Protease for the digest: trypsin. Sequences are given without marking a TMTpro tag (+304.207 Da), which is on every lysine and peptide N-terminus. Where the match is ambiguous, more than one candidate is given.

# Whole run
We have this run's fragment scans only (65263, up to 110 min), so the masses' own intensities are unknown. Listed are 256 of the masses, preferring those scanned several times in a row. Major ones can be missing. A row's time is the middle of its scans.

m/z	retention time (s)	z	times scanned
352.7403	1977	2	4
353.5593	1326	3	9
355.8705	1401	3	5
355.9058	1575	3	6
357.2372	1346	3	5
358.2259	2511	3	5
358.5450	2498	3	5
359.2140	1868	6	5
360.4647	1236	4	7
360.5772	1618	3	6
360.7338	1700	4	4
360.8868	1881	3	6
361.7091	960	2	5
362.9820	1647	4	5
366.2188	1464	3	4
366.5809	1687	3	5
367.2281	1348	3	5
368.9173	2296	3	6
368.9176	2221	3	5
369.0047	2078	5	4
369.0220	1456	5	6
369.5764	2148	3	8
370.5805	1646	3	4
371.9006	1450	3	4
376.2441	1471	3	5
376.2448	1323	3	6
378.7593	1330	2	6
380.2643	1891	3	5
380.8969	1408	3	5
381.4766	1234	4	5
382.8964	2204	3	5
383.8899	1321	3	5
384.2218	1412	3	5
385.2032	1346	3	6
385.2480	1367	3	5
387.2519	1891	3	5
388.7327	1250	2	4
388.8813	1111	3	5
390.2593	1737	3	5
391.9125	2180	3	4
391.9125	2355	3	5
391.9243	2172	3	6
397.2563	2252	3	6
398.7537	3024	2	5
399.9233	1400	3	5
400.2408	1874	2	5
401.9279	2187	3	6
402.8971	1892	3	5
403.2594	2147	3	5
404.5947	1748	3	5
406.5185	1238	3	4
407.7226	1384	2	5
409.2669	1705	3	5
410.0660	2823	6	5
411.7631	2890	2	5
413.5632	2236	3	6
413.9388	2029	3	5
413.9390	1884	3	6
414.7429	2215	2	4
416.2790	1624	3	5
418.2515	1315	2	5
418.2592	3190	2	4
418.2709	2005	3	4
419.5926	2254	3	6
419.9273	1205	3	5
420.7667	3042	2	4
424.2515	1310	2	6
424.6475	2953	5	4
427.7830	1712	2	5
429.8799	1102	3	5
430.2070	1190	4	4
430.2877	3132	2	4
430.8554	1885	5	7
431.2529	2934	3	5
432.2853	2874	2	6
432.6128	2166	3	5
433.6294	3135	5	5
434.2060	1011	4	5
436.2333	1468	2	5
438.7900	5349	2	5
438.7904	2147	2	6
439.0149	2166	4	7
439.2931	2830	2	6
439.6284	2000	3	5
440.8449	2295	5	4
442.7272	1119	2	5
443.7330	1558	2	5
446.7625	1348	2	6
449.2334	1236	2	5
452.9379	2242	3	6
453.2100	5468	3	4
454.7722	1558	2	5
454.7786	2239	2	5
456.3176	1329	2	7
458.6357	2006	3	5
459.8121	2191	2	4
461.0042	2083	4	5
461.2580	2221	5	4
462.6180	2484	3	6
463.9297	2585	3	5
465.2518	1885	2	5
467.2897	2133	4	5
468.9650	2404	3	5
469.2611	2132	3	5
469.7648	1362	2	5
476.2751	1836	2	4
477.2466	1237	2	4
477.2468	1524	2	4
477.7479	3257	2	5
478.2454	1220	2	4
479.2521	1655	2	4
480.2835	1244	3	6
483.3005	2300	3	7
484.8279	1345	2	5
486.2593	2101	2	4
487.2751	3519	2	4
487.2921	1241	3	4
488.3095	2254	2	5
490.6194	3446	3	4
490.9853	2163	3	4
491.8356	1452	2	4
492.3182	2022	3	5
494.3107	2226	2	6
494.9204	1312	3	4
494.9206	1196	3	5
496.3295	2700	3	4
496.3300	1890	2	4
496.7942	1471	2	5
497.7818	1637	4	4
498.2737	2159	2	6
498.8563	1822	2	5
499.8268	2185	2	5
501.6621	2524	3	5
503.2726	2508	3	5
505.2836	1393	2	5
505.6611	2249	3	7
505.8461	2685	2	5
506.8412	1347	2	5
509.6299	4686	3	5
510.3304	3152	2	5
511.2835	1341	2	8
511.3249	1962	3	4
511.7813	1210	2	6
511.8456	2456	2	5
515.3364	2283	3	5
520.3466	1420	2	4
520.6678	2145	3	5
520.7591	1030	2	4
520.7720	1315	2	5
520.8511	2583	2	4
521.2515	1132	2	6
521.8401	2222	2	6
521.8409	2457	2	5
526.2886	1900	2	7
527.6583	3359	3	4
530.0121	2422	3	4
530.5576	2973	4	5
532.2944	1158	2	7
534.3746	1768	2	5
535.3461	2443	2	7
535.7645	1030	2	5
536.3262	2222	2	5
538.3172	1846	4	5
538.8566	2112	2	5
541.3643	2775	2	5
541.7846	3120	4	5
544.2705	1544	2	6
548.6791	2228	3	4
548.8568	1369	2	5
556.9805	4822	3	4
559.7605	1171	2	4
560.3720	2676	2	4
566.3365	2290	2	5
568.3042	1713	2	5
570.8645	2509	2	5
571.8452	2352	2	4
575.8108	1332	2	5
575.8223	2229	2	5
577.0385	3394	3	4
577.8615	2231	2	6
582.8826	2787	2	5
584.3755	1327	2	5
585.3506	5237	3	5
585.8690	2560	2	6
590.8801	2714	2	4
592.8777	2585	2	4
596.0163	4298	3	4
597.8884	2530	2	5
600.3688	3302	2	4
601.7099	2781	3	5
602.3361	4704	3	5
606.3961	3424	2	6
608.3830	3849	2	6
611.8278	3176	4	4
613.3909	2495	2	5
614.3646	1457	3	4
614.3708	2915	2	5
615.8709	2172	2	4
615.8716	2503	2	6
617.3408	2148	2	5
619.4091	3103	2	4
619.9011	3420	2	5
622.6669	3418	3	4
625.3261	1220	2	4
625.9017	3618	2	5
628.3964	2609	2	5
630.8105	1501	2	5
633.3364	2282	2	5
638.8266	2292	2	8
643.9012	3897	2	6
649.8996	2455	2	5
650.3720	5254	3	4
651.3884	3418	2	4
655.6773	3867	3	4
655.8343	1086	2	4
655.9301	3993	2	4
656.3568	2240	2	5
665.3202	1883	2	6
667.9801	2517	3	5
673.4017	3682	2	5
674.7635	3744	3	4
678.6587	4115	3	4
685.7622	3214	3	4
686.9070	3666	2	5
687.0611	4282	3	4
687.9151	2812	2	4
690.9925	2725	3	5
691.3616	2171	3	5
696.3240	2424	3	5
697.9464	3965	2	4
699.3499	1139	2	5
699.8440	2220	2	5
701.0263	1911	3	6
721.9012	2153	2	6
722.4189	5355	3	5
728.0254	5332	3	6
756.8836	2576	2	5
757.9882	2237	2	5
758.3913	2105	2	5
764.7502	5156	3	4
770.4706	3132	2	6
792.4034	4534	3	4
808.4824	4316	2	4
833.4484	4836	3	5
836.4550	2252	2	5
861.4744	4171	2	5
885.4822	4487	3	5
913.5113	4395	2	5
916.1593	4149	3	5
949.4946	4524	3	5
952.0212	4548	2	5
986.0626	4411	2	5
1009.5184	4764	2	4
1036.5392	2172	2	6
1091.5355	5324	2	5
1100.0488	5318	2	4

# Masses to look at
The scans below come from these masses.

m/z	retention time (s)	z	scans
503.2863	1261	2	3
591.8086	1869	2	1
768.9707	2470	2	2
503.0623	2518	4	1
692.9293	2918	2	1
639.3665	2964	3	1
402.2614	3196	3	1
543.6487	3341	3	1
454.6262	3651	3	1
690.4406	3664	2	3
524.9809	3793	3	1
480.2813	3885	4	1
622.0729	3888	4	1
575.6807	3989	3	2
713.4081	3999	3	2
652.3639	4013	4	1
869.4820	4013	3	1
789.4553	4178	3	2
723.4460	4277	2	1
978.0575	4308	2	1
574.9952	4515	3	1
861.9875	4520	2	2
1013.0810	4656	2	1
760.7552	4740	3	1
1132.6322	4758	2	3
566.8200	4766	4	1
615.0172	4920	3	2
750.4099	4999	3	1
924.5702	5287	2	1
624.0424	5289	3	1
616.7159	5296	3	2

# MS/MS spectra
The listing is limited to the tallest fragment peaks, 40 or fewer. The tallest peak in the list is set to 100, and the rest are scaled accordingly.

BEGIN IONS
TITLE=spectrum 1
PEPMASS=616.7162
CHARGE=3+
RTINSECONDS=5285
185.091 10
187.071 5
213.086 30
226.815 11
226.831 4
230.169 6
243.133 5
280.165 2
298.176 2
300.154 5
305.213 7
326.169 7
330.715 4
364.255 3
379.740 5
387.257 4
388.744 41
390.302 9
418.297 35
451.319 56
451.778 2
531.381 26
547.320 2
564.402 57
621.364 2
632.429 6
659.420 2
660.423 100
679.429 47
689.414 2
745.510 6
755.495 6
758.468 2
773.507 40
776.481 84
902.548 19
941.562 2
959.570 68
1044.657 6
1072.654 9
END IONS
Match: ILEIEGLPDLK
Estimated probability: 99%
Marked peaks: 451.32 (y(1)) | 564.40 (y(2)) | 679.43 (y(3)) | 776.48 (y(4)) | 388.74 (y(4) 2+) | 418.30 (b(1)) | 531.38 (b(2)) | 660.42 (b(3)) | 773.51 (b(4)) | 902.55 (b(5)) | 959.57 (b(6)) | 1072.65 (b(7)) | 758.47 (y(4)-H2O) | 379.74 (y(4)-H2O 2+) | 755.50 (b(4)-H2O) | 941.56 (b(6)-H2O) | 390.30 (a(1)) | 632.43 (a(3)) | 745.51 (a(4)) | 1044.66 (a(7)) | 185.09 (internal PD-CO) | 187.07 (internal EG) | 213.09 (internal PD) | 243.13 (internal LE) | 300.15 (internal IEG) | 326.17 (internal LPD) | 305.21 (whole tag)

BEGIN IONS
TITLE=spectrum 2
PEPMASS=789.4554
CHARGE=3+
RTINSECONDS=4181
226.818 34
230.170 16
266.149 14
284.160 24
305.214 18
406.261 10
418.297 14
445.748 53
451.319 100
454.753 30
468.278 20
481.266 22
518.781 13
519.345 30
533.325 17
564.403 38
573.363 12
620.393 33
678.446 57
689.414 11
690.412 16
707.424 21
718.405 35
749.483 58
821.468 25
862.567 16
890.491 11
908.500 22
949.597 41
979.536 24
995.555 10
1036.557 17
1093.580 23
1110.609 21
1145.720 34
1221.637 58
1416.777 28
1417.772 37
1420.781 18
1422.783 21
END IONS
Match: TITSNSAGGQPVSLANLK
Estimated probability: 99%
Marked peaks: 451.32 (y(1)) | 564.40 (y(2)) | 678.45 (y(3)) | 749.48 (y(4)) | 862.57 (y(5)) | 949.60 (y(6)) | 1145.72 (y(8)) | 573.36 (y(8) 2+) | 406.26 (b(1)) | 519.35 (b(2)) | 620.39 (b(3)) | 707.42 (b(4)) | 821.47 (b(5)) | 908.50 (b(6)) | 979.54 (b(7)) | 1036.56 (b(8)) | 1093.58 (b(9)) | 1221.64 (b(10)) | 689.41 (b(4)-H2O) | 890.49 (b(6)-H2O) | 266.15 (internal PVS-H2O) | 284.16 (internal PVS) | 468.28 (internal PVSLA) | 305.21 (whole tag)

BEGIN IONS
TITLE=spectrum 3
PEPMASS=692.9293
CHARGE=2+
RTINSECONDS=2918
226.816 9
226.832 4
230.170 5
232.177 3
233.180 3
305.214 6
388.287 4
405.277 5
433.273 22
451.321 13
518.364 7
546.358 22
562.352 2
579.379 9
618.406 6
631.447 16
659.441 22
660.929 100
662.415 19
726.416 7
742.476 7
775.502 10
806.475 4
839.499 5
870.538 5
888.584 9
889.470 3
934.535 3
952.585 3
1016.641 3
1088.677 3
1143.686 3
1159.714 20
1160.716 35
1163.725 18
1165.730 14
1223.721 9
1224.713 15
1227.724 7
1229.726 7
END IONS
Match: unassigned

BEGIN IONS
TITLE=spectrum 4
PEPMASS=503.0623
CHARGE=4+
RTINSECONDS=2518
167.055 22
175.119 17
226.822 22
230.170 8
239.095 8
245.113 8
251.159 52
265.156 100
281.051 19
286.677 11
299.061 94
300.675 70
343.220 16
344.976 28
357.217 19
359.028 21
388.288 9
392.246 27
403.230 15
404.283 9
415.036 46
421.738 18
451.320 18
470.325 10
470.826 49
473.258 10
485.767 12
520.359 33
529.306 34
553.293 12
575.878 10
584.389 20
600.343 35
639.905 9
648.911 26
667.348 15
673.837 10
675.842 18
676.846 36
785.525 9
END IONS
Match: SHAIEQVGKK
Estimated probability: 99%
Marked peaks: 451.32 (y(1)) | 470.83 (y(3) 2+) | 520.36 (y(4) 2+) | 584.39 (y(5) 2+) | 648.91 (y(6) 2+) | 392.25 (b(1)) | 529.31 (b(2)) | 265.16 (b(2) 2+) | 600.34 (b(3)) | 300.68 (b(3) 2+) | 357.22 (b(4) 2+) | 421.74 (b(5) 2+) | 485.77 (b(6) 2+) | 575.88 (y(5)-NH3 2+) | 639.91 (y(6)-H2O 2+)

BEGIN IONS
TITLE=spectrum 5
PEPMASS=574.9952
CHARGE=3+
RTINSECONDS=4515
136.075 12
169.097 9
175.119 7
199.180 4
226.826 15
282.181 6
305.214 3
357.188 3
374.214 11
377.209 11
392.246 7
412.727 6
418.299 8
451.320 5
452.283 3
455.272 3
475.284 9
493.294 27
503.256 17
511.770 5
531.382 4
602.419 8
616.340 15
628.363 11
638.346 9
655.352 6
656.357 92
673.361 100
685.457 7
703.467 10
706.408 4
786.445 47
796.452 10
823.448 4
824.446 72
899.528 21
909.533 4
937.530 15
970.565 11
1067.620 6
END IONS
Match: STYPALLGLEQAR
Estimated probability: 99%
Marked peaks: 175.12 (y(1)) | 374.21 (y(3)) | 503.26 (y(4)) | 616.34 (y(5)) | 673.36 (y(6)) | 786.45 (y(7)) | 899.53 (y(8)) | 970.57 (y(9)) | 1067.62 (y(10)) | 392.25 (b(1)) | 493.29 (b(2)) | 656.36 (b(3)) | 824.45 (b(5)) | 937.53 (b(6)) | 357.19 (y(3)-NH3) | 655.35 (y(6)-H2O) | 475.28 (b(2)-H2O) | 638.35 (b(3)-H2O) | 628.36 (a(3)) | 796.45 (a(5)) | 909.53 (a(6)) | 169.10 (internal PA) | 282.18 (internal PAL) | 452.28 (internal PALLG) | 136.08 (Imm-Y) | 305.21 (whole tag)

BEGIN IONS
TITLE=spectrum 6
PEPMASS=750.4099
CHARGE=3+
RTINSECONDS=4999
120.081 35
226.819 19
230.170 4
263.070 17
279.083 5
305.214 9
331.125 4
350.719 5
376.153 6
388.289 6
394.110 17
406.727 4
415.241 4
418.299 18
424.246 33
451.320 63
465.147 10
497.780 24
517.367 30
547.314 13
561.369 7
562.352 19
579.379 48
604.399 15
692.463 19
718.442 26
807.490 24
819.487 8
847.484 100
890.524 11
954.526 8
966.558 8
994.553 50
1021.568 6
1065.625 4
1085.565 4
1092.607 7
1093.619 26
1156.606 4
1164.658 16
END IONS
Match: LVSNEFVAMM[Oxidation]DLQK
Estimated probability: 95%
Marked peaks: 451.32 (y(1)) | 579.38 (y(2)) | 692.46 (y(3)) | 807.49 (y(4)) | 954.53 (y(5)) | 1085.57 (y(6)) | 1156.61 (y(7)) | 418.30 (b(1)) | 517.37 (b(2)) | 604.40 (b(3)) | 718.44 (b(4)) | 847.48 (b(5)) | 994.55 (b(6)) | 1093.62 (b(7)) | 1164.66 (b(8)) | 561.37 (y(2)-H2O) | 562.35 (y(2)-NH3) | 890.52 (y(5)-CH4SO) | 1021.57 (y(6)-CH4SO) | 1092.61 (y(7)-CH4SO) | 819.49 (a(5)) | 966.56 (a(6)) | 1065.63 (a(7)) | 263.07 (internal M[Oxidation]D) | 279.08 (internal MM[Oxidation]) | 331.13 (internal SNE) | 376.15 (internal M[Oxidation]DL) | 394.11 (internal MM[Oxidation]D) | 465.15 (internal AMM[Oxidation]D) | 120.08 (Imm-F) | 305.21 (whole tag)

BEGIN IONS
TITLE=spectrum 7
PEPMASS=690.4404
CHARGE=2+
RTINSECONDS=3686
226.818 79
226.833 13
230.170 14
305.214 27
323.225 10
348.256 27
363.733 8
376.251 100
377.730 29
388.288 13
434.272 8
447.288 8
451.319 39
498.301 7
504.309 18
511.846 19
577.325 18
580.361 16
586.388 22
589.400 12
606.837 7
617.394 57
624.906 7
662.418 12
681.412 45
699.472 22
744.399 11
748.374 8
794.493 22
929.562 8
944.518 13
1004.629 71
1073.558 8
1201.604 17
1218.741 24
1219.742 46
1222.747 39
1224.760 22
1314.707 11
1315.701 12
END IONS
Match: APLITEK
Estimated probability: 99%
Marked peaks: 451.32 (y(1)) | 580.36 (y(2)) | 681.41 (y(3)) | 794.49 (y(4)) | 1004.63 (y(6)) | 376.25 (b(1)) | 586.39 (b(3)) | 699.47 (b(4)) | 929.56 (b(6)) | 348.26 (a(1)) | 305.21 (whole tag)
Further peaks fit a co-eluting peptide: AAGLHLQESIAEQGALR (3+), giving 447.29 (b(2)) | 504.31 (b(3)) | 617.39 (b(4)) | 744.40 (y(7)) | 944.52 (y(9)) | 1073.56 (y(10)) | 1314.71 (y(12))

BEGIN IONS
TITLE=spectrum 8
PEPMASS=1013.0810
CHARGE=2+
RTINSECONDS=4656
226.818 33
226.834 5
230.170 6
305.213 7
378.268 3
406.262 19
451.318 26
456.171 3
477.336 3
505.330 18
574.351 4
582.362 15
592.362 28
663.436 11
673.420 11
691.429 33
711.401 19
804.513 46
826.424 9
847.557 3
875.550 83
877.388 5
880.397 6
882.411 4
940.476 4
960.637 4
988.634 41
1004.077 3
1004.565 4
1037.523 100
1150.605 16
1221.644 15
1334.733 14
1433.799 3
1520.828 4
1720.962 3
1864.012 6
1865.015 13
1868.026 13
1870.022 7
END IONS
Match: TVSVLALPNDEMK
Estimated probability: 99%
Marked peaks: 451.32 (y(1)) | 582.36 (y(2)) | 711.40 (y(3)) | 826.42 (y(4)) | 940.48 (y(5)) | 1037.52 (y(6)) | 1150.61 (y(7)) | 1221.64 (y(8)) | 1334.73 (y(9)) | 1433.80 (y(10)) | 1520.83 (y(11)) | 406.26 (b(1)) | 505.33 (b(2)) | 592.36 (b(3)) | 691.43 (b(4)) | 804.51 (b(5)) | 875.55 (b(6)) | 988.63 (b(7)) | 574.35 (b(3)-H2O) | 673.42 (b(4)-H2O) | 378.27 (a(1)) | 477.34 (a(2)) | 663.44 (a(4)) | 847.56 (a(6)) | 960.64 (a(7)) | 1004.08 (precursor-H2O 2+) | 1004.57 (precursor-NH3 2+) | 456.17 (internal PNDE) | 305.21 (whole tag)

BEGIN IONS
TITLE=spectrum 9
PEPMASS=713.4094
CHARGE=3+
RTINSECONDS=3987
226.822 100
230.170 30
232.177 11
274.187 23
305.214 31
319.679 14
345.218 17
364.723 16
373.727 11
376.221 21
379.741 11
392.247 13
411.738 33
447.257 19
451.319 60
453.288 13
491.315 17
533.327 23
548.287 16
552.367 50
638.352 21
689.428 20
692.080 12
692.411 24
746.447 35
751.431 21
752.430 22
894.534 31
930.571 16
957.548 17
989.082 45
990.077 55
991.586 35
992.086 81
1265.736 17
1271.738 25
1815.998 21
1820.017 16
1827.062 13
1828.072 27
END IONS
Match: SVM[Oxidation]LAADSIALGHTK
Estimated probability: 99%
Marked peaks: 451.32 (y(1)) | 552.37 (y(2)) | 689.43 (y(3)) | 345.22 (y(3) 2+) | 746.45 (y(4)) | 373.73 (y(4) 2+) | 930.57 (y(6)) | 392.25 (b(1)) | 491.32 (b(2)) | 638.35 (b(3)) | 751.43 (b(4)) | 364.72 (y(4)-H2O 2+) | 692.08 (precursor-CH4SO 3+) | 305.21 (whole tag) | 692.41 (precursor-CH4SO 3+ iso1)

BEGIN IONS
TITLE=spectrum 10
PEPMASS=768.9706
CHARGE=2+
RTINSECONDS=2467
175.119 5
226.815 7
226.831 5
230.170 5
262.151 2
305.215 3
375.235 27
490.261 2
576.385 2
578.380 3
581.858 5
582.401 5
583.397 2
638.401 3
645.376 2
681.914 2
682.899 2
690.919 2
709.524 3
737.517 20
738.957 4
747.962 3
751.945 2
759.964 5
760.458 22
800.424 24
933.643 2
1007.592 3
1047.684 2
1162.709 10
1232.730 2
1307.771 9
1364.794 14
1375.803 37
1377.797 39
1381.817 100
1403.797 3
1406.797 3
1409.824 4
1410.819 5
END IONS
Match: KPVNDLSR
Estimated probability: 99%
Marked peaks: 175.12 (y(1)) | 262.15 (y(2)) | 375.24 (y(3)) | 490.26 (y(4)) | 800.42 (y(7)) | 737.52 (b(1)) | 933.64 (b(3)) | 1047.68 (b(4)) | 1162.71 (b(5)) | 581.86 (b(5) 2+) | 638.40 (b(6) 2+) | 681.91 (b(7) 2+) | 709.52 (a(1)) | 759.96 (precursor-H2O 2+) | 760.46 (precursor-NH3 2+) | 305.22 (whole tag)

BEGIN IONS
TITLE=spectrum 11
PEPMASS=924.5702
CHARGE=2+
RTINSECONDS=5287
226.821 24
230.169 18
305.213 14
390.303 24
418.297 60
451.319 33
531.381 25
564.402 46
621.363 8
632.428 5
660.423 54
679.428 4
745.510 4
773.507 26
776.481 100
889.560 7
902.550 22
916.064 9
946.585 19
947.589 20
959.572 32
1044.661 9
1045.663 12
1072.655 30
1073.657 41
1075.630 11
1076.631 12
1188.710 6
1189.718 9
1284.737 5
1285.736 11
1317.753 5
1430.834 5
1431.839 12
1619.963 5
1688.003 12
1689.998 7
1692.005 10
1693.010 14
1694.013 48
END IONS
Same neutral mass as scan 1, in a different charge state and at about the same time. Recurring here: that scan's b(4), b(5), b(6), b(7), y(1), y(2), y(3) and y(4).
Match: ILEIEGLPDLK
Estimated probability: 99%
Marked peaks: 451.32 (y(1)) | 564.40 (y(2)) | 679.43 (y(3)) | 776.48 (y(4)) | 889.56 (y(5)) | 946.59 (y(6)) | 1075.63 (y(7)) | 1188.71 (y(8)) | 1317.75 (y(9)) | 1430.83 (y(10)) | 418.30 (b(1)) | 531.38 (b(2)) | 660.42 (b(3)) | 773.51 (b(4)) | 902.55 (b(5)) | 959.57 (b(6)) | 1072.66 (b(7)) | 1284.74 (b(9)) | 390.30 (a(1)) | 632.43 (a(3)) | 745.51 (a(4)) | 1044.66 (a(7)) | 305.21 (whole tag) | 947.59 (y(6) iso1) | 1076.63 (y(7) iso1)

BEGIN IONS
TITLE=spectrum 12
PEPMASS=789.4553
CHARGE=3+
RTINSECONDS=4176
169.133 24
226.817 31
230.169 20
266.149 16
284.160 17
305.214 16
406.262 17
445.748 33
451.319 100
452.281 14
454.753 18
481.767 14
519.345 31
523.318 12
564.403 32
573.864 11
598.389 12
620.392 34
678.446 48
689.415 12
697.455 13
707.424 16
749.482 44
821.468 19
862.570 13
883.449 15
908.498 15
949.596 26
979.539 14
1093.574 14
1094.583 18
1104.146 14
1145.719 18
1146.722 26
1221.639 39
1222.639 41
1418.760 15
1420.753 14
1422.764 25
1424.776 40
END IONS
The same precursor as scan 2 and at about the same time. Shared peaks include that scan's b(10), y(1), y(2), y(3), y(4), y(5), y(6) and y(8).
Match: TITSNSAGGQPVSLANLK
Estimated probability: 99%
Marked peaks: 451.32 (y(1)) | 564.40 (y(2)) | 678.45 (y(3)) | 749.48 (y(4)) | 862.57 (y(5)) | 949.60 (y(6)) | 1145.72 (y(8)) | 406.26 (b(1)) | 519.35 (b(2)) | 620.39 (b(3)) | 707.42 (b(4)) | 821.47 (b(5)) | 908.50 (b(6)) | 979.54 (b(7)) | 1093.57 (b(9)) | 1221.64 (b(10)) | 689.42 (b(4)-H2O) | 266.15 (internal PVS-H2O) | 284.16 (internal PVS) | 305.21 (whole tag) | 1094.58 (b(9) iso1) | 1222.64 (b(10) iso1)

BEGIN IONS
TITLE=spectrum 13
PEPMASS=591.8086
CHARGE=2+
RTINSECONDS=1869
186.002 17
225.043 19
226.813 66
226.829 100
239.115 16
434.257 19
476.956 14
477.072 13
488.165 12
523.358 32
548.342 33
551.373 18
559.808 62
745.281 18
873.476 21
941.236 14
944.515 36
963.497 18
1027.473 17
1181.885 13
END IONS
Match: no confident match

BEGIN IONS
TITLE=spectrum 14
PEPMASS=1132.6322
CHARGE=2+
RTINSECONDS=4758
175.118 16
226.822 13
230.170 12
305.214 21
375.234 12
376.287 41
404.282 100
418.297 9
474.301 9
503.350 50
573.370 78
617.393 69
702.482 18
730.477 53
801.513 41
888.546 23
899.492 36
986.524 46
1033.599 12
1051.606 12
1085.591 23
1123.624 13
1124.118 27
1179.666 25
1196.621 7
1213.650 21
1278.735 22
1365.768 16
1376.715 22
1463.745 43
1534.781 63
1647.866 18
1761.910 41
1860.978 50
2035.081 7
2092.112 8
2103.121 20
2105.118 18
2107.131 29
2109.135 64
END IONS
Match: VVNIASYQVSPNDVVSIR
Estimated probability: 99%
Marked peaks: 175.12 (y(1)) | 375.23 (y(3)) | 474.30 (y(4)) | 573.37 (y(5)) | 899.49 (y(8)) | 986.52 (y(9)) | 1085.59 (y(10)) | 1213.65 (y(11)) | 1376.72 (y(12)) | 1463.75 (y(13)) | 1534.78 (y(14)) | 1647.87 (y(15)) | 1761.91 (y(16)) | 1860.98 (y(17)) | 404.28 (b(1)) | 503.35 (b(2)) | 617.39 (b(3)) | 730.48 (b(4)) | 801.51 (b(5)) | 888.55 (b(6)) | 1051.61 (b(7)) | 1179.67 (b(8)) | 1278.74 (b(9)) | 1365.77 (b(10)) | 1196.62 (y(11)-NH3) | 1033.60 (b(7)-H2O) | 376.29 (a(1)) | 702.48 (a(4)) | 1123.62 (precursor-H2O 2+) | 1124.12 (precursor-NH3 2+) | 305.21 (whole tag)

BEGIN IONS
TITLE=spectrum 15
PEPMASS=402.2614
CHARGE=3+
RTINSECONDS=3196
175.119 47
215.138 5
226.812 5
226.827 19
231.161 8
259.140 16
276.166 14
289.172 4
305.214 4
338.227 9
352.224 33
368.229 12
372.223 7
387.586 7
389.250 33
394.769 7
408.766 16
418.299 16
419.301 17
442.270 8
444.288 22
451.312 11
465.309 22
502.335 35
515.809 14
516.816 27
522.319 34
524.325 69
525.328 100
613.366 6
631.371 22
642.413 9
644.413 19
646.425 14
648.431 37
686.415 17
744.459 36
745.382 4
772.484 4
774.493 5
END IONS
Match: RLEILTR
Estimated probability: 99%
Marked peaks: 175.12 (y(1)) | 276.17 (y(2)) | 389.25 (y(3)) | 502.34 (y(4)) | 631.37 (y(5)) | 744.46 (y(6)) | 231.16 (b(1) 2+) | 352.22 (b(3) 2+) | 408.77 (b(4) 2+) | 465.31 (b(5) 2+) | 259.14 (y(2)-NH3) | 372.22 (y(3)-NH3) | 613.37 (y(5)-H2O) | 686.42 (b(3)-NH3) | 305.21 (whole tag)

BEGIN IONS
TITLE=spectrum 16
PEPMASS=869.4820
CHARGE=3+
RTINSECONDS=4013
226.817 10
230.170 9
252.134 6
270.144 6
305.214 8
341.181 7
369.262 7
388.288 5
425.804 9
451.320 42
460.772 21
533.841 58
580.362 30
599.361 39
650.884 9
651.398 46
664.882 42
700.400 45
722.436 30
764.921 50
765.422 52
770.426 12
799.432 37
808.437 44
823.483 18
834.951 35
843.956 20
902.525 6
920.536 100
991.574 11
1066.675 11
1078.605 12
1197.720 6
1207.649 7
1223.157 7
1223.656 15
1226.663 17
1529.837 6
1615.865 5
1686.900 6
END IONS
Match: KITDMMAESAPTAAEK
Estimated probability: 99%
Marked peaks: 451.32 (y(1)) | 580.36 (y(2)) | 651.40 (y(3)) | 722.44 (y(4)) | 823.48 (y(5)) | 920.54 (y(6)) | 460.77 (y(6) 2+) | 991.57 (y(7)) | 1078.61 (y(8)) | 1207.65 (y(9)) | 369.26 (b(1) 2+) | 425.80 (b(2) 2+) | 1066.68 (b(4)) | 533.84 (b(4) 2+) | 1197.72 (b(5)) | 599.36 (b(5) 2+) | 664.88 (b(6) 2+) | 700.40 (b(7) 2+) | 764.92 (b(8) 2+) | 1615.87 (b(9)) | 808.44 (b(9) 2+) | 1686.90 (b(10)) | 843.96 (b(10) 2+) | 902.53 (y(6)-H2O) | 799.43 (b(9)-H2O 2+) | 834.95 (b(10)-H2O 2+) | 252.13 (internal APT-H2O) | 270.14 (internal APT) | 341.18 (internal APTA) | 305.21 (whole tag) | 765.42 (b(8) 2+ iso1)

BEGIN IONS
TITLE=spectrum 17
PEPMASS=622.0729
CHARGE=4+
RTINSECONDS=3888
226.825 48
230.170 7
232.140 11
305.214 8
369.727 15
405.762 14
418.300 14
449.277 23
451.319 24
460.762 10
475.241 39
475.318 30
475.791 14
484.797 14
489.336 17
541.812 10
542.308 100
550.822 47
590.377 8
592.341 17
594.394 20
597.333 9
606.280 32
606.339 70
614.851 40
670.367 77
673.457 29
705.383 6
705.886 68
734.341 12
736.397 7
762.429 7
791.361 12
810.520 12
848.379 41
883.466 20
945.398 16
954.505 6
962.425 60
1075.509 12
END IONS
Match: LAIAHSADQQALNGGQMGWGR
Estimated probability: 99%
Marked peaks: 232.14 (y(2)) | 475.24 (y(4)) | 606.28 (y(5)) | 734.34 (y(6)) | 791.36 (y(7)) | 848.38 (y(8)) | 962.43 (y(9)) | 1075.51 (y(10)) | 418.30 (b(1)) | 489.34 (b(2)) | 673.46 (b(4)) | 810.52 (b(5)) | 405.76 (b(5) 2+) | 449.28 (b(6) 2+) | 484.80 (b(7) 2+) | 542.31 (b(8) 2+) | 606.34 (b(9) 2+) | 670.37 (b(10) 2+) | 705.89 (b(11) 2+) | 762.43 (b(12) 2+) | 945.40 (y(9)-NH3) | 475.79 (b(7)-H2O 2+) | 597.33 (b(9)-H2O 2+) | 305.21 (whole tag)

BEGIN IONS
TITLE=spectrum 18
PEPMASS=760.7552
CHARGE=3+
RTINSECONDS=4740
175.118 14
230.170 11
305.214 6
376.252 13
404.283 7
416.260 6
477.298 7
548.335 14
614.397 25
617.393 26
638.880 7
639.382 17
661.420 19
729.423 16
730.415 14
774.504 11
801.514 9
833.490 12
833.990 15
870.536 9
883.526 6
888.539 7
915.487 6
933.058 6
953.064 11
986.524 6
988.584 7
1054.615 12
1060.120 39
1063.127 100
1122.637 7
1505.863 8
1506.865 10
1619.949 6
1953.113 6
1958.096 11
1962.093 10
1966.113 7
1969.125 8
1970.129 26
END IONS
Match: VVNIASYQVSP[Oxidation]NDVVSIR
Estimated probability: 35%
Close rivals: other, probability 65%
Marked peaks: 175.12 (y(1)) | 915.49 (y(8)) | 404.28 (b(1)) | 617.39 (b(3)) | 801.51 (b(5)) | 888.54 (b(6)) | 870.54 (b(6)-H2O) | 305.21 (whole tag)

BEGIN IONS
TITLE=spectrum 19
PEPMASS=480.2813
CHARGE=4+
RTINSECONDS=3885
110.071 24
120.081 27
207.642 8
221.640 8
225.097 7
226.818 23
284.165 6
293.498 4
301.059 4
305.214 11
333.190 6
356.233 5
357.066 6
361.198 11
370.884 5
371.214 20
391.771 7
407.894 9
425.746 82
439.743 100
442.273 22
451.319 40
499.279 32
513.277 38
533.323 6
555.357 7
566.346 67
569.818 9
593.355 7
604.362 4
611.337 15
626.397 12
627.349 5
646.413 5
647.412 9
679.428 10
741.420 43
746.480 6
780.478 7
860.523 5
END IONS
Match: HLADHFLTIDK
Estimated probability: 99%
Marked peaks: 451.32 (y(1)) | 566.35 (y(2)) | 679.43 (y(3)) | 780.48 (y(4)) | 442.27 (b(1)) | 221.64 (b(1) 2+) | 555.36 (b(2)) | 626.40 (b(3)) | 741.42 (b(4)) | 371.21 (b(4) 2+) | 439.74 (b(5) 2+) | 293.50 (b(5) 3+) | 513.28 (b(6) 2+) | 569.82 (b(7) 2+) | 611.34 (b(8)-H2O 2+) | 110.07 (Imm-H) | 120.08 (Imm-F) | 305.21 (whole tag)

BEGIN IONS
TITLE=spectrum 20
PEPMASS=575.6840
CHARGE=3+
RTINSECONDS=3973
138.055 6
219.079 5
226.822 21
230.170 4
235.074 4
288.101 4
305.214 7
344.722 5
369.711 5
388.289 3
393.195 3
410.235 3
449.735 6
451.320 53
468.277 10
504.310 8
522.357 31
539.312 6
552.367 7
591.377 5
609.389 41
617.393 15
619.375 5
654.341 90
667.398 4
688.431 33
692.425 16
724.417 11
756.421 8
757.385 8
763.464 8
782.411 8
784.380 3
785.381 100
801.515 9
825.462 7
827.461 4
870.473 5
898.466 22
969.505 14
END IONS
Match: AAGIAIVTGDTK
Estimated probability: 99%
Marked peaks: 451.32 (y(1)) | 552.37 (y(2)) | 667.40 (y(3)) | 724.42 (y(4)) | 825.46 (y(5)) | 504.31 (b(3)) | 617.39 (b(4)) | 688.43 (b(5)) | 801.52 (b(6)) | 305.21 (whole tag)
Further peaks fit a co-eluting peptide: YADMLAM[Oxidation]SAK (3+), giving 522.36 (y(2)) | 539.31 (b(2)) | 609.39 (y(3)) | 654.34 (b(3)) | 756.42 (y(4)) | 785.38 (b(4)) | 827.46 (y(5)) | 898.47 (b(5)) | 969.51 (b(6))

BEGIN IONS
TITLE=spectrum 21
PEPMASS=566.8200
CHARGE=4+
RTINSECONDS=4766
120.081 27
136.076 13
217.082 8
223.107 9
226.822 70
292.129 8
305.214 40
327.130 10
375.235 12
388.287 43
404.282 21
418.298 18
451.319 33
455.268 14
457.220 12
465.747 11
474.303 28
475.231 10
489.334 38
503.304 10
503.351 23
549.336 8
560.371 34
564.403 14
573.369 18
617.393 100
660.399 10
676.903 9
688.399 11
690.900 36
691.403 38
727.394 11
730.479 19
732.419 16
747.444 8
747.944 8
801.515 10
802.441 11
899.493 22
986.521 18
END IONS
Same neutral mass as scan 14, at another charge and at about the same time. Recurring here: scan 14's b(3), b(4), b(5), y(3), y(4), y(5), y(8) and y(9).
Match: VVNIASYQVSPNDVVSIR
Estimated probability: 99%
Marked peaks: 375.24 (y(3)) | 474.30 (y(4)) | 573.37 (y(5)) | 688.40 (y(6)) | 802.44 (y(7)) | 899.49 (y(8)) | 986.52 (y(9)) | 404.28 (b(1)) | 503.35 (b(2)) | 617.39 (b(3)) | 730.48 (b(4)) | 801.52 (b(5)) | 327.13 (internal PND) | 136.08 (Imm-Y) | 305.21 (whole tag)

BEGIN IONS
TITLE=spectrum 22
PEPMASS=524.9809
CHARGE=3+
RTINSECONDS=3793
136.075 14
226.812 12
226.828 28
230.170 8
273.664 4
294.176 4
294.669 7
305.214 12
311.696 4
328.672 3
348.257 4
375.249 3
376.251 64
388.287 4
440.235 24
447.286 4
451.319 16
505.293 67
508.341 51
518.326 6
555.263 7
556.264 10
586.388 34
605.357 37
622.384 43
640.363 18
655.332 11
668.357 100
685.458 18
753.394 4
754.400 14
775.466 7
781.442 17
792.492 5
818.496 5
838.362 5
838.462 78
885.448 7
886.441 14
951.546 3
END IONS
Match: AEYLGLNGK
Estimated probability: 99%
Marked peaks: 451.32 (y(1)) | 508.34 (y(2)) | 622.38 (y(3)) | 311.70 (y(3) 2+) | 792.49 (y(5)) | 376.25 (b(1)) | 505.29 (b(2)) | 668.36 (b(3)) | 781.44 (b(4)) | 838.46 (b(5)) | 951.55 (b(6)) | 605.36 (y(3)-NH3) | 775.47 (y(5)-NH3) | 348.26 (a(1)) | 640.36 (a(3)) | 136.08 (Imm-Y) | 305.21 (whole tag)
Further peaks fit a co-eluting peptide: APLVMVVDHQR (3+), giving 440.24 (y(3)) | 555.26 (y(4)) | 586.39 (b(3)) | 685.46 (b(4)) | 753.39 (y(6))

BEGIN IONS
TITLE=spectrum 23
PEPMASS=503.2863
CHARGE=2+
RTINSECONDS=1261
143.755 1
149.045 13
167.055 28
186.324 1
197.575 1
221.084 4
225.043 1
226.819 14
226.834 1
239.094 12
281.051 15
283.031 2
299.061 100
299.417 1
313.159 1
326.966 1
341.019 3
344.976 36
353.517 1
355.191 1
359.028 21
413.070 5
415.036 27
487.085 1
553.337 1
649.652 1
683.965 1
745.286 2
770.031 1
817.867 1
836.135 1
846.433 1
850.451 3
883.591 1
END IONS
Match: unknown

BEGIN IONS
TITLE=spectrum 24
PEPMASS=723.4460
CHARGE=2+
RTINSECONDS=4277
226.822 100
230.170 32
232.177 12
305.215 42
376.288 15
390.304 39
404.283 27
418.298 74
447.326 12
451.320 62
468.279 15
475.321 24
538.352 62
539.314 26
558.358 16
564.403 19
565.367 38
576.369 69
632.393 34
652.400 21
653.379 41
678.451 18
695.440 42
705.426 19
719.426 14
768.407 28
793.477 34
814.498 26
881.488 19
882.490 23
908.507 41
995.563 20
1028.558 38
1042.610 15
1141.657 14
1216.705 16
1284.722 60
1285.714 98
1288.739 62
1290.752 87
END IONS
Match: VLDSYIK
Estimated probability: 95%
Marked peaks: 451.32 (y(1)) | 564.40 (y(2)) | 814.50 (y(4)) | 1042.61 (y(6)) | 404.28 (b(1)) | 632.39 (b(3)) | 719.43 (b(4)) | 882.49 (b(5)) | 376.29 (a(1)) | 305.22 (whole tag)
Further peaks fit a co-eluting peptide: IFLDDSK (2+), giving 538.35 (y(2)) | 565.37 (b(2)) | 653.38 (y(3)) | 678.45 (b(3)) | 768.41 (y(4)) | 793.48 (b(4)) | 881.49 (y(5)) | 908.51 (b(5)) | 1028.56 (y(6))

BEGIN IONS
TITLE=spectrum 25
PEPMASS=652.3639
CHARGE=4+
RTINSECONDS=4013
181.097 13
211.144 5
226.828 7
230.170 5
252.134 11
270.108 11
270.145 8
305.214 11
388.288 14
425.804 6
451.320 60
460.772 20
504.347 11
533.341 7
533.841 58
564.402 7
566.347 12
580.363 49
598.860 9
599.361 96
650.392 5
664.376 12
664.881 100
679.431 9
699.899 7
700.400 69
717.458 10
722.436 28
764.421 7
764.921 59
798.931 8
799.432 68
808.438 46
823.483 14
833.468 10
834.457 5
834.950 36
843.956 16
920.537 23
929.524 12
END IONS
Same neutral mass as scan 16, in a different charge state and at about the same time. Recurring here: that scan's b(9) 2+, b(10) 2+, y(1), y(2), y(4), y(5), y(6) and y(6) 2+.
Match: KITDMMAESAPTAAEK
Estimated probability: 99%
Marked peaks: 451.32 (y(1)) | 580.36 (y(2)) | 722.44 (y(4)) | 823.48 (y(5)) | 920.54 (y(6)) | 460.77 (y(6) 2+) | 425.80 (b(2) 2+) | 533.84 (b(4) 2+) | 599.36 (b(5) 2+) | 664.88 (b(6) 2+) | 700.40 (b(7) 2+) | 764.92 (b(8) 2+) | 808.44 (b(9) 2+) | 843.96 (b(10) 2+) | 799.43 (b(9)-H2O 2+) | 834.95 (b(10)-H2O 2+) | 252.13 (internal APT-H2O) | 270.15 (internal APT) | 305.21 (whole tag)

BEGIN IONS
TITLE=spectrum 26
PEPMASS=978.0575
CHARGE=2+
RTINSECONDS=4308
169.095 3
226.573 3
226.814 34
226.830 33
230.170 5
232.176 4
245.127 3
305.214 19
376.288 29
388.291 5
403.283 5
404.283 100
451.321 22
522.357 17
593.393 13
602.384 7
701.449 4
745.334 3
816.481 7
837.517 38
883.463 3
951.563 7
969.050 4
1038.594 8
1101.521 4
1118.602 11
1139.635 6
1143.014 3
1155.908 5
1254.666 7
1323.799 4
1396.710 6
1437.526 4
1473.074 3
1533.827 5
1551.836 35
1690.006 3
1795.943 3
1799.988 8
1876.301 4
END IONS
Match: VPTVDTSNPFAAK
Estimated probability: 99%
Marked peaks: 451.32 (y(1)) | 522.36 (y(2)) | 593.39 (y(3)) | 837.52 (y(5)) | 951.56 (y(6)) | 1038.59 (y(7)) | 1139.64 (y(8)) | 1254.67 (y(9)) | 1551.84 (y(12)) | 404.28 (b(1)) | 602.38 (b(3)) | 701.45 (b(4)) | 816.48 (b(5)) | 1118.60 (b(8)) | 1533.83 (y(12)-H2O) | 376.29 (a(1)) | 969.05 (precursor-H2O 2+) | 245.13 (internal PF) | 305.21 (whole tag)

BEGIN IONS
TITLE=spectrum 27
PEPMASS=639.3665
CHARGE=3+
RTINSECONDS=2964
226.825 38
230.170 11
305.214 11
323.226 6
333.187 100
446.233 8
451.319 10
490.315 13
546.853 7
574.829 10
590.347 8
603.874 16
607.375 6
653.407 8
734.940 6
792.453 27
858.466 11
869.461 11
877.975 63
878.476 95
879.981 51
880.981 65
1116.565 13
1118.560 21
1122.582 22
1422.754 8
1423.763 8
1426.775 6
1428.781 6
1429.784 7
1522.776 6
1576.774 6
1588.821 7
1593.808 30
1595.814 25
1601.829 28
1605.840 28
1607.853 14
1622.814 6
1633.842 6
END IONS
Match: GANKLNVYDGTR
Estimated probability: 99%
Marked peaks: 333.19 (y(3)) | 490.32 (b(4) 2+) | 546.85 (b(5) 2+) | 603.87 (b(6) 2+) | 653.41 (b(7) 2+) | 734.94 (b(8) 2+) | 792.45 (b(9) 2+) | 305.21 (whole tag)

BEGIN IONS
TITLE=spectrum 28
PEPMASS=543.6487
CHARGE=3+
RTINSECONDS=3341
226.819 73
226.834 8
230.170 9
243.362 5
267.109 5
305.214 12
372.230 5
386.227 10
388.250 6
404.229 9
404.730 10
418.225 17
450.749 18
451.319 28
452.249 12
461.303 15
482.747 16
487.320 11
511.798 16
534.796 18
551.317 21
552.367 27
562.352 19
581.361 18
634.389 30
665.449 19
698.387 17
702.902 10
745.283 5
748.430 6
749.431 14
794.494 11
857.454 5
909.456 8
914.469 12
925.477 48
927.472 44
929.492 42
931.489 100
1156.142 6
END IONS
Match: M[Oxidation]VFHEITK
Estimated probability: 99%
Marked peaks: 451.32 (y(1)) | 552.37 (y(2)) | 665.45 (y(3)) | 794.49 (y(4)) | 452.25 (b(1)) | 551.32 (b(2)) | 698.39 (b(3)) | 418.23 (b(4) 2+) | 482.75 (b(5) 2+) | 487.32 (b(2)-CH4SO) | 634.39 (b(3)-CH4SO) | 305.21 (whole tag)

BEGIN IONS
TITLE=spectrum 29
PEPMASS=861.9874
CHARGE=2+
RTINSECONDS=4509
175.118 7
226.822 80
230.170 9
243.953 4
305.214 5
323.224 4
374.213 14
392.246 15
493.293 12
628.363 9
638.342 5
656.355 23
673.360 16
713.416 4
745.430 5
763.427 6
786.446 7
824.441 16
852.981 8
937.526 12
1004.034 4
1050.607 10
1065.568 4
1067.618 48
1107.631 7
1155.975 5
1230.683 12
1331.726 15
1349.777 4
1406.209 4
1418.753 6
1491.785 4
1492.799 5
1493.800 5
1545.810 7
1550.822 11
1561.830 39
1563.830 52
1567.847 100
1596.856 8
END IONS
Same neutral mass as scan 5, in a different charge state and at about the same time. Shared peaks include scan 5's b(3), b(5), b(6), y(1), y(3), y(6), y(7) and y(10).
Match: STYPALLGLEQAR
Estimated probability: 99%
Marked peaks: 175.12 (y(1)) | 374.21 (y(3)) | 673.36 (y(6)) | 786.45 (y(7)) | 1067.62 (y(10)) | 1230.68 (y(11)) | 1331.73 (y(12)) | 392.25 (b(1)) | 493.29 (b(2)) | 656.36 (b(3)) | 824.44 (b(5)) | 937.53 (b(6)) | 1050.61 (b(7)) | 1107.63 (b(8)) | 638.34 (b(3)-H2O) | 628.36 (a(3)) | 852.98 (precursor-H2O 2+) | 305.21 (whole tag)

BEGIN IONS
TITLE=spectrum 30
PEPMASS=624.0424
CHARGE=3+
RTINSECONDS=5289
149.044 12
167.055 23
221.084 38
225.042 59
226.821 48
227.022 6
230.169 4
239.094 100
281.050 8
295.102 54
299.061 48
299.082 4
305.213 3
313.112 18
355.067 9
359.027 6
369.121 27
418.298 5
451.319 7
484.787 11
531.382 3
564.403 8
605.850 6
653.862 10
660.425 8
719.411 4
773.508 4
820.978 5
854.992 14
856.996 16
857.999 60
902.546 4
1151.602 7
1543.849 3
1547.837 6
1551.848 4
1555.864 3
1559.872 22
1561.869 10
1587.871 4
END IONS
Match: ILEIEGLPDLK plus a sodium ion in place of a proton (+21.982 Da), site not determined
Estimated probability: 40%
Close rivals: other, probability 60%
Marked peaks: 451.32 (y(1)) | 564.40 (y(2)) | 484.79 (y(6) 2+) | 605.85 (y(8) 2+) | 418.30 (b(1)) | 531.38 (b(2)) | 660.43 (b(3)) | 773.51 (b(4)) | 902.55 (b(5)) | 305.21 (whole tag)

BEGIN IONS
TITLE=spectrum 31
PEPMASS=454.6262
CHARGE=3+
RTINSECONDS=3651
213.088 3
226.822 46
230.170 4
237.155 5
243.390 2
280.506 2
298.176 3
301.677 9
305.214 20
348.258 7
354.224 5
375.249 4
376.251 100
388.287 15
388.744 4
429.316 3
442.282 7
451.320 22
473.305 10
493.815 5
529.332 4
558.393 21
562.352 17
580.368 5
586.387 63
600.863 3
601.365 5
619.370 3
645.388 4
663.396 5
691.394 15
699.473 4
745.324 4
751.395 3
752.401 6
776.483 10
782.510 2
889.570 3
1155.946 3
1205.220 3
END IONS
Against scan 7, the neutral mass is about 18.01 Da lighter. Shared peaks include scan 7's b(1), b(3), b(4), y(1) and y(2). Moved by the same mass: scan 7's y(3) to 663.40, y(4) to 776.48.
Match: APLIT[Dehydrated]EK
Estimated probability: 85%
Close rivals: APLITE[Dehydrated]K, probability 5%
Marked peaks under the best match: 451.32 (y(1)) | 580.37 (y(2)) | 663.40 (y(3)) | 776.48 (y(4)) | 388.74 (y(4) 2+) | 889.57 (y(5)) | 493.82 (y(6) 2+) | 376.25 (b(1)) | 473.31 (b(2)) | 586.39 (b(3)) | 699.47 (b(4)) | 782.51 (b(5)) | 562.35 (y(2)-H2O) | 645.39 (y(3)-H2O) | 348.26 (a(1)) | 558.39 (a(3)) | 213.09 (internal T[Dehydrated]E) | 305.21 (whole tag)

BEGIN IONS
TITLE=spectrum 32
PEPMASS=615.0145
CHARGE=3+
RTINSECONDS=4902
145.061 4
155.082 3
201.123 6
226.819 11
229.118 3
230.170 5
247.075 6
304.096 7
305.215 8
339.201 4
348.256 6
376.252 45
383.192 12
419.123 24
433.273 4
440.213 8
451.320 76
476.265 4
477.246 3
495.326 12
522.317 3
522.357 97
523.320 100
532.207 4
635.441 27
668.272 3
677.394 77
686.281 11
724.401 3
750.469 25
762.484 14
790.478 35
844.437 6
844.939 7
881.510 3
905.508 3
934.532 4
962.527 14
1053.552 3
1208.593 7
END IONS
Match: AFPGLN[Deamidated]GMDLAK
Estimated probability: 99%
Marked peaks: 451.32 (y(1)) | 522.36 (y(2)) | 635.44 (y(3)) | 750.47 (y(4)) | 881.51 (y(5)) | 1053.55 (y(7)) | 376.25 (b(1)) | 523.32 (b(2)) | 677.39 (b(4)) | 790.48 (b(5)) | 905.51 (b(6)) | 962.53 (b(7)) | 1208.59 (b(9)) | 348.26 (a(1)) | 495.33 (a(2)) | 762.48 (a(5)) | 934.53 (a(7)) | 155.08 (internal PG) | 201.12 (internal LN[Deamidated]-CO) | 229.12 (internal LN[Deamidated]) | 247.08 (internal MD) | 304.10 (internal N[Deamidated]GM) | 383.19 (internal PGLN[Deamidated]) | 419.12 (internal N[Deamidated]GMD) | 440.21 (internal PGLN[Deamidated]G) | 305.22 (whole tag)

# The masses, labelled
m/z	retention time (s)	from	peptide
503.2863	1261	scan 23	unknown
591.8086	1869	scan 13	unknown
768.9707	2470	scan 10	KPVNDLSR
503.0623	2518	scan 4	SHAIEQVGKK
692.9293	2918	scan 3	unknown
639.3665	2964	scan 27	GANKLNVYDGTR
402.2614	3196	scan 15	RLEILTR
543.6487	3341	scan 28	M[Oxidation]VFHEITK
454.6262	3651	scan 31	APLIT[Dehydrated]EK (site uncertain)
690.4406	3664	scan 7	APLITEK
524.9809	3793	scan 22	AEYLGLNGK
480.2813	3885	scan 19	HLADHFLTIDK
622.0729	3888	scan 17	LAIAHSADQQALNGGQMGWGR
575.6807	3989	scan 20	AAGIAIVTGDTK
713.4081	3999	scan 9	SVM[Oxidation]LAADSIALGHTK
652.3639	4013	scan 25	KITDMMAESAPTAAEK
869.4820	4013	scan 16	KITDMMAESAPTAAEK
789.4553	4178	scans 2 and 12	TITSNSAGGQPVSLANLK
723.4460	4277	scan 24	VLDSYIK
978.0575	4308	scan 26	VPTVDTSNPFAAK
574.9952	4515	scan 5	STYPALLGLEQAR
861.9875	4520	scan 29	STYPALLGLEQAR
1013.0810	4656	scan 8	TVSVLALPNDEMK
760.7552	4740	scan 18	VVNIASYQVSP[Oxidation]NDVVSIR (only a guess)
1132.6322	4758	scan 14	VVNIASYQVSPNDVVSIR
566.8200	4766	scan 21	VVNIASYQVSPNDVVSIR
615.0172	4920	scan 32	AFPGLN[Deamidated]GMDLAK
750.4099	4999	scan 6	LVSNEFVAMM[Oxidation]DLQK
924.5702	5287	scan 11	ILEIEGLPDLK
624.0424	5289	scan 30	ILEIEGLPDLK with a sodium ion in place of a proton (+21.982 Da); the site is not settled (only a guess)
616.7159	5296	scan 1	ILEIEGLPDLK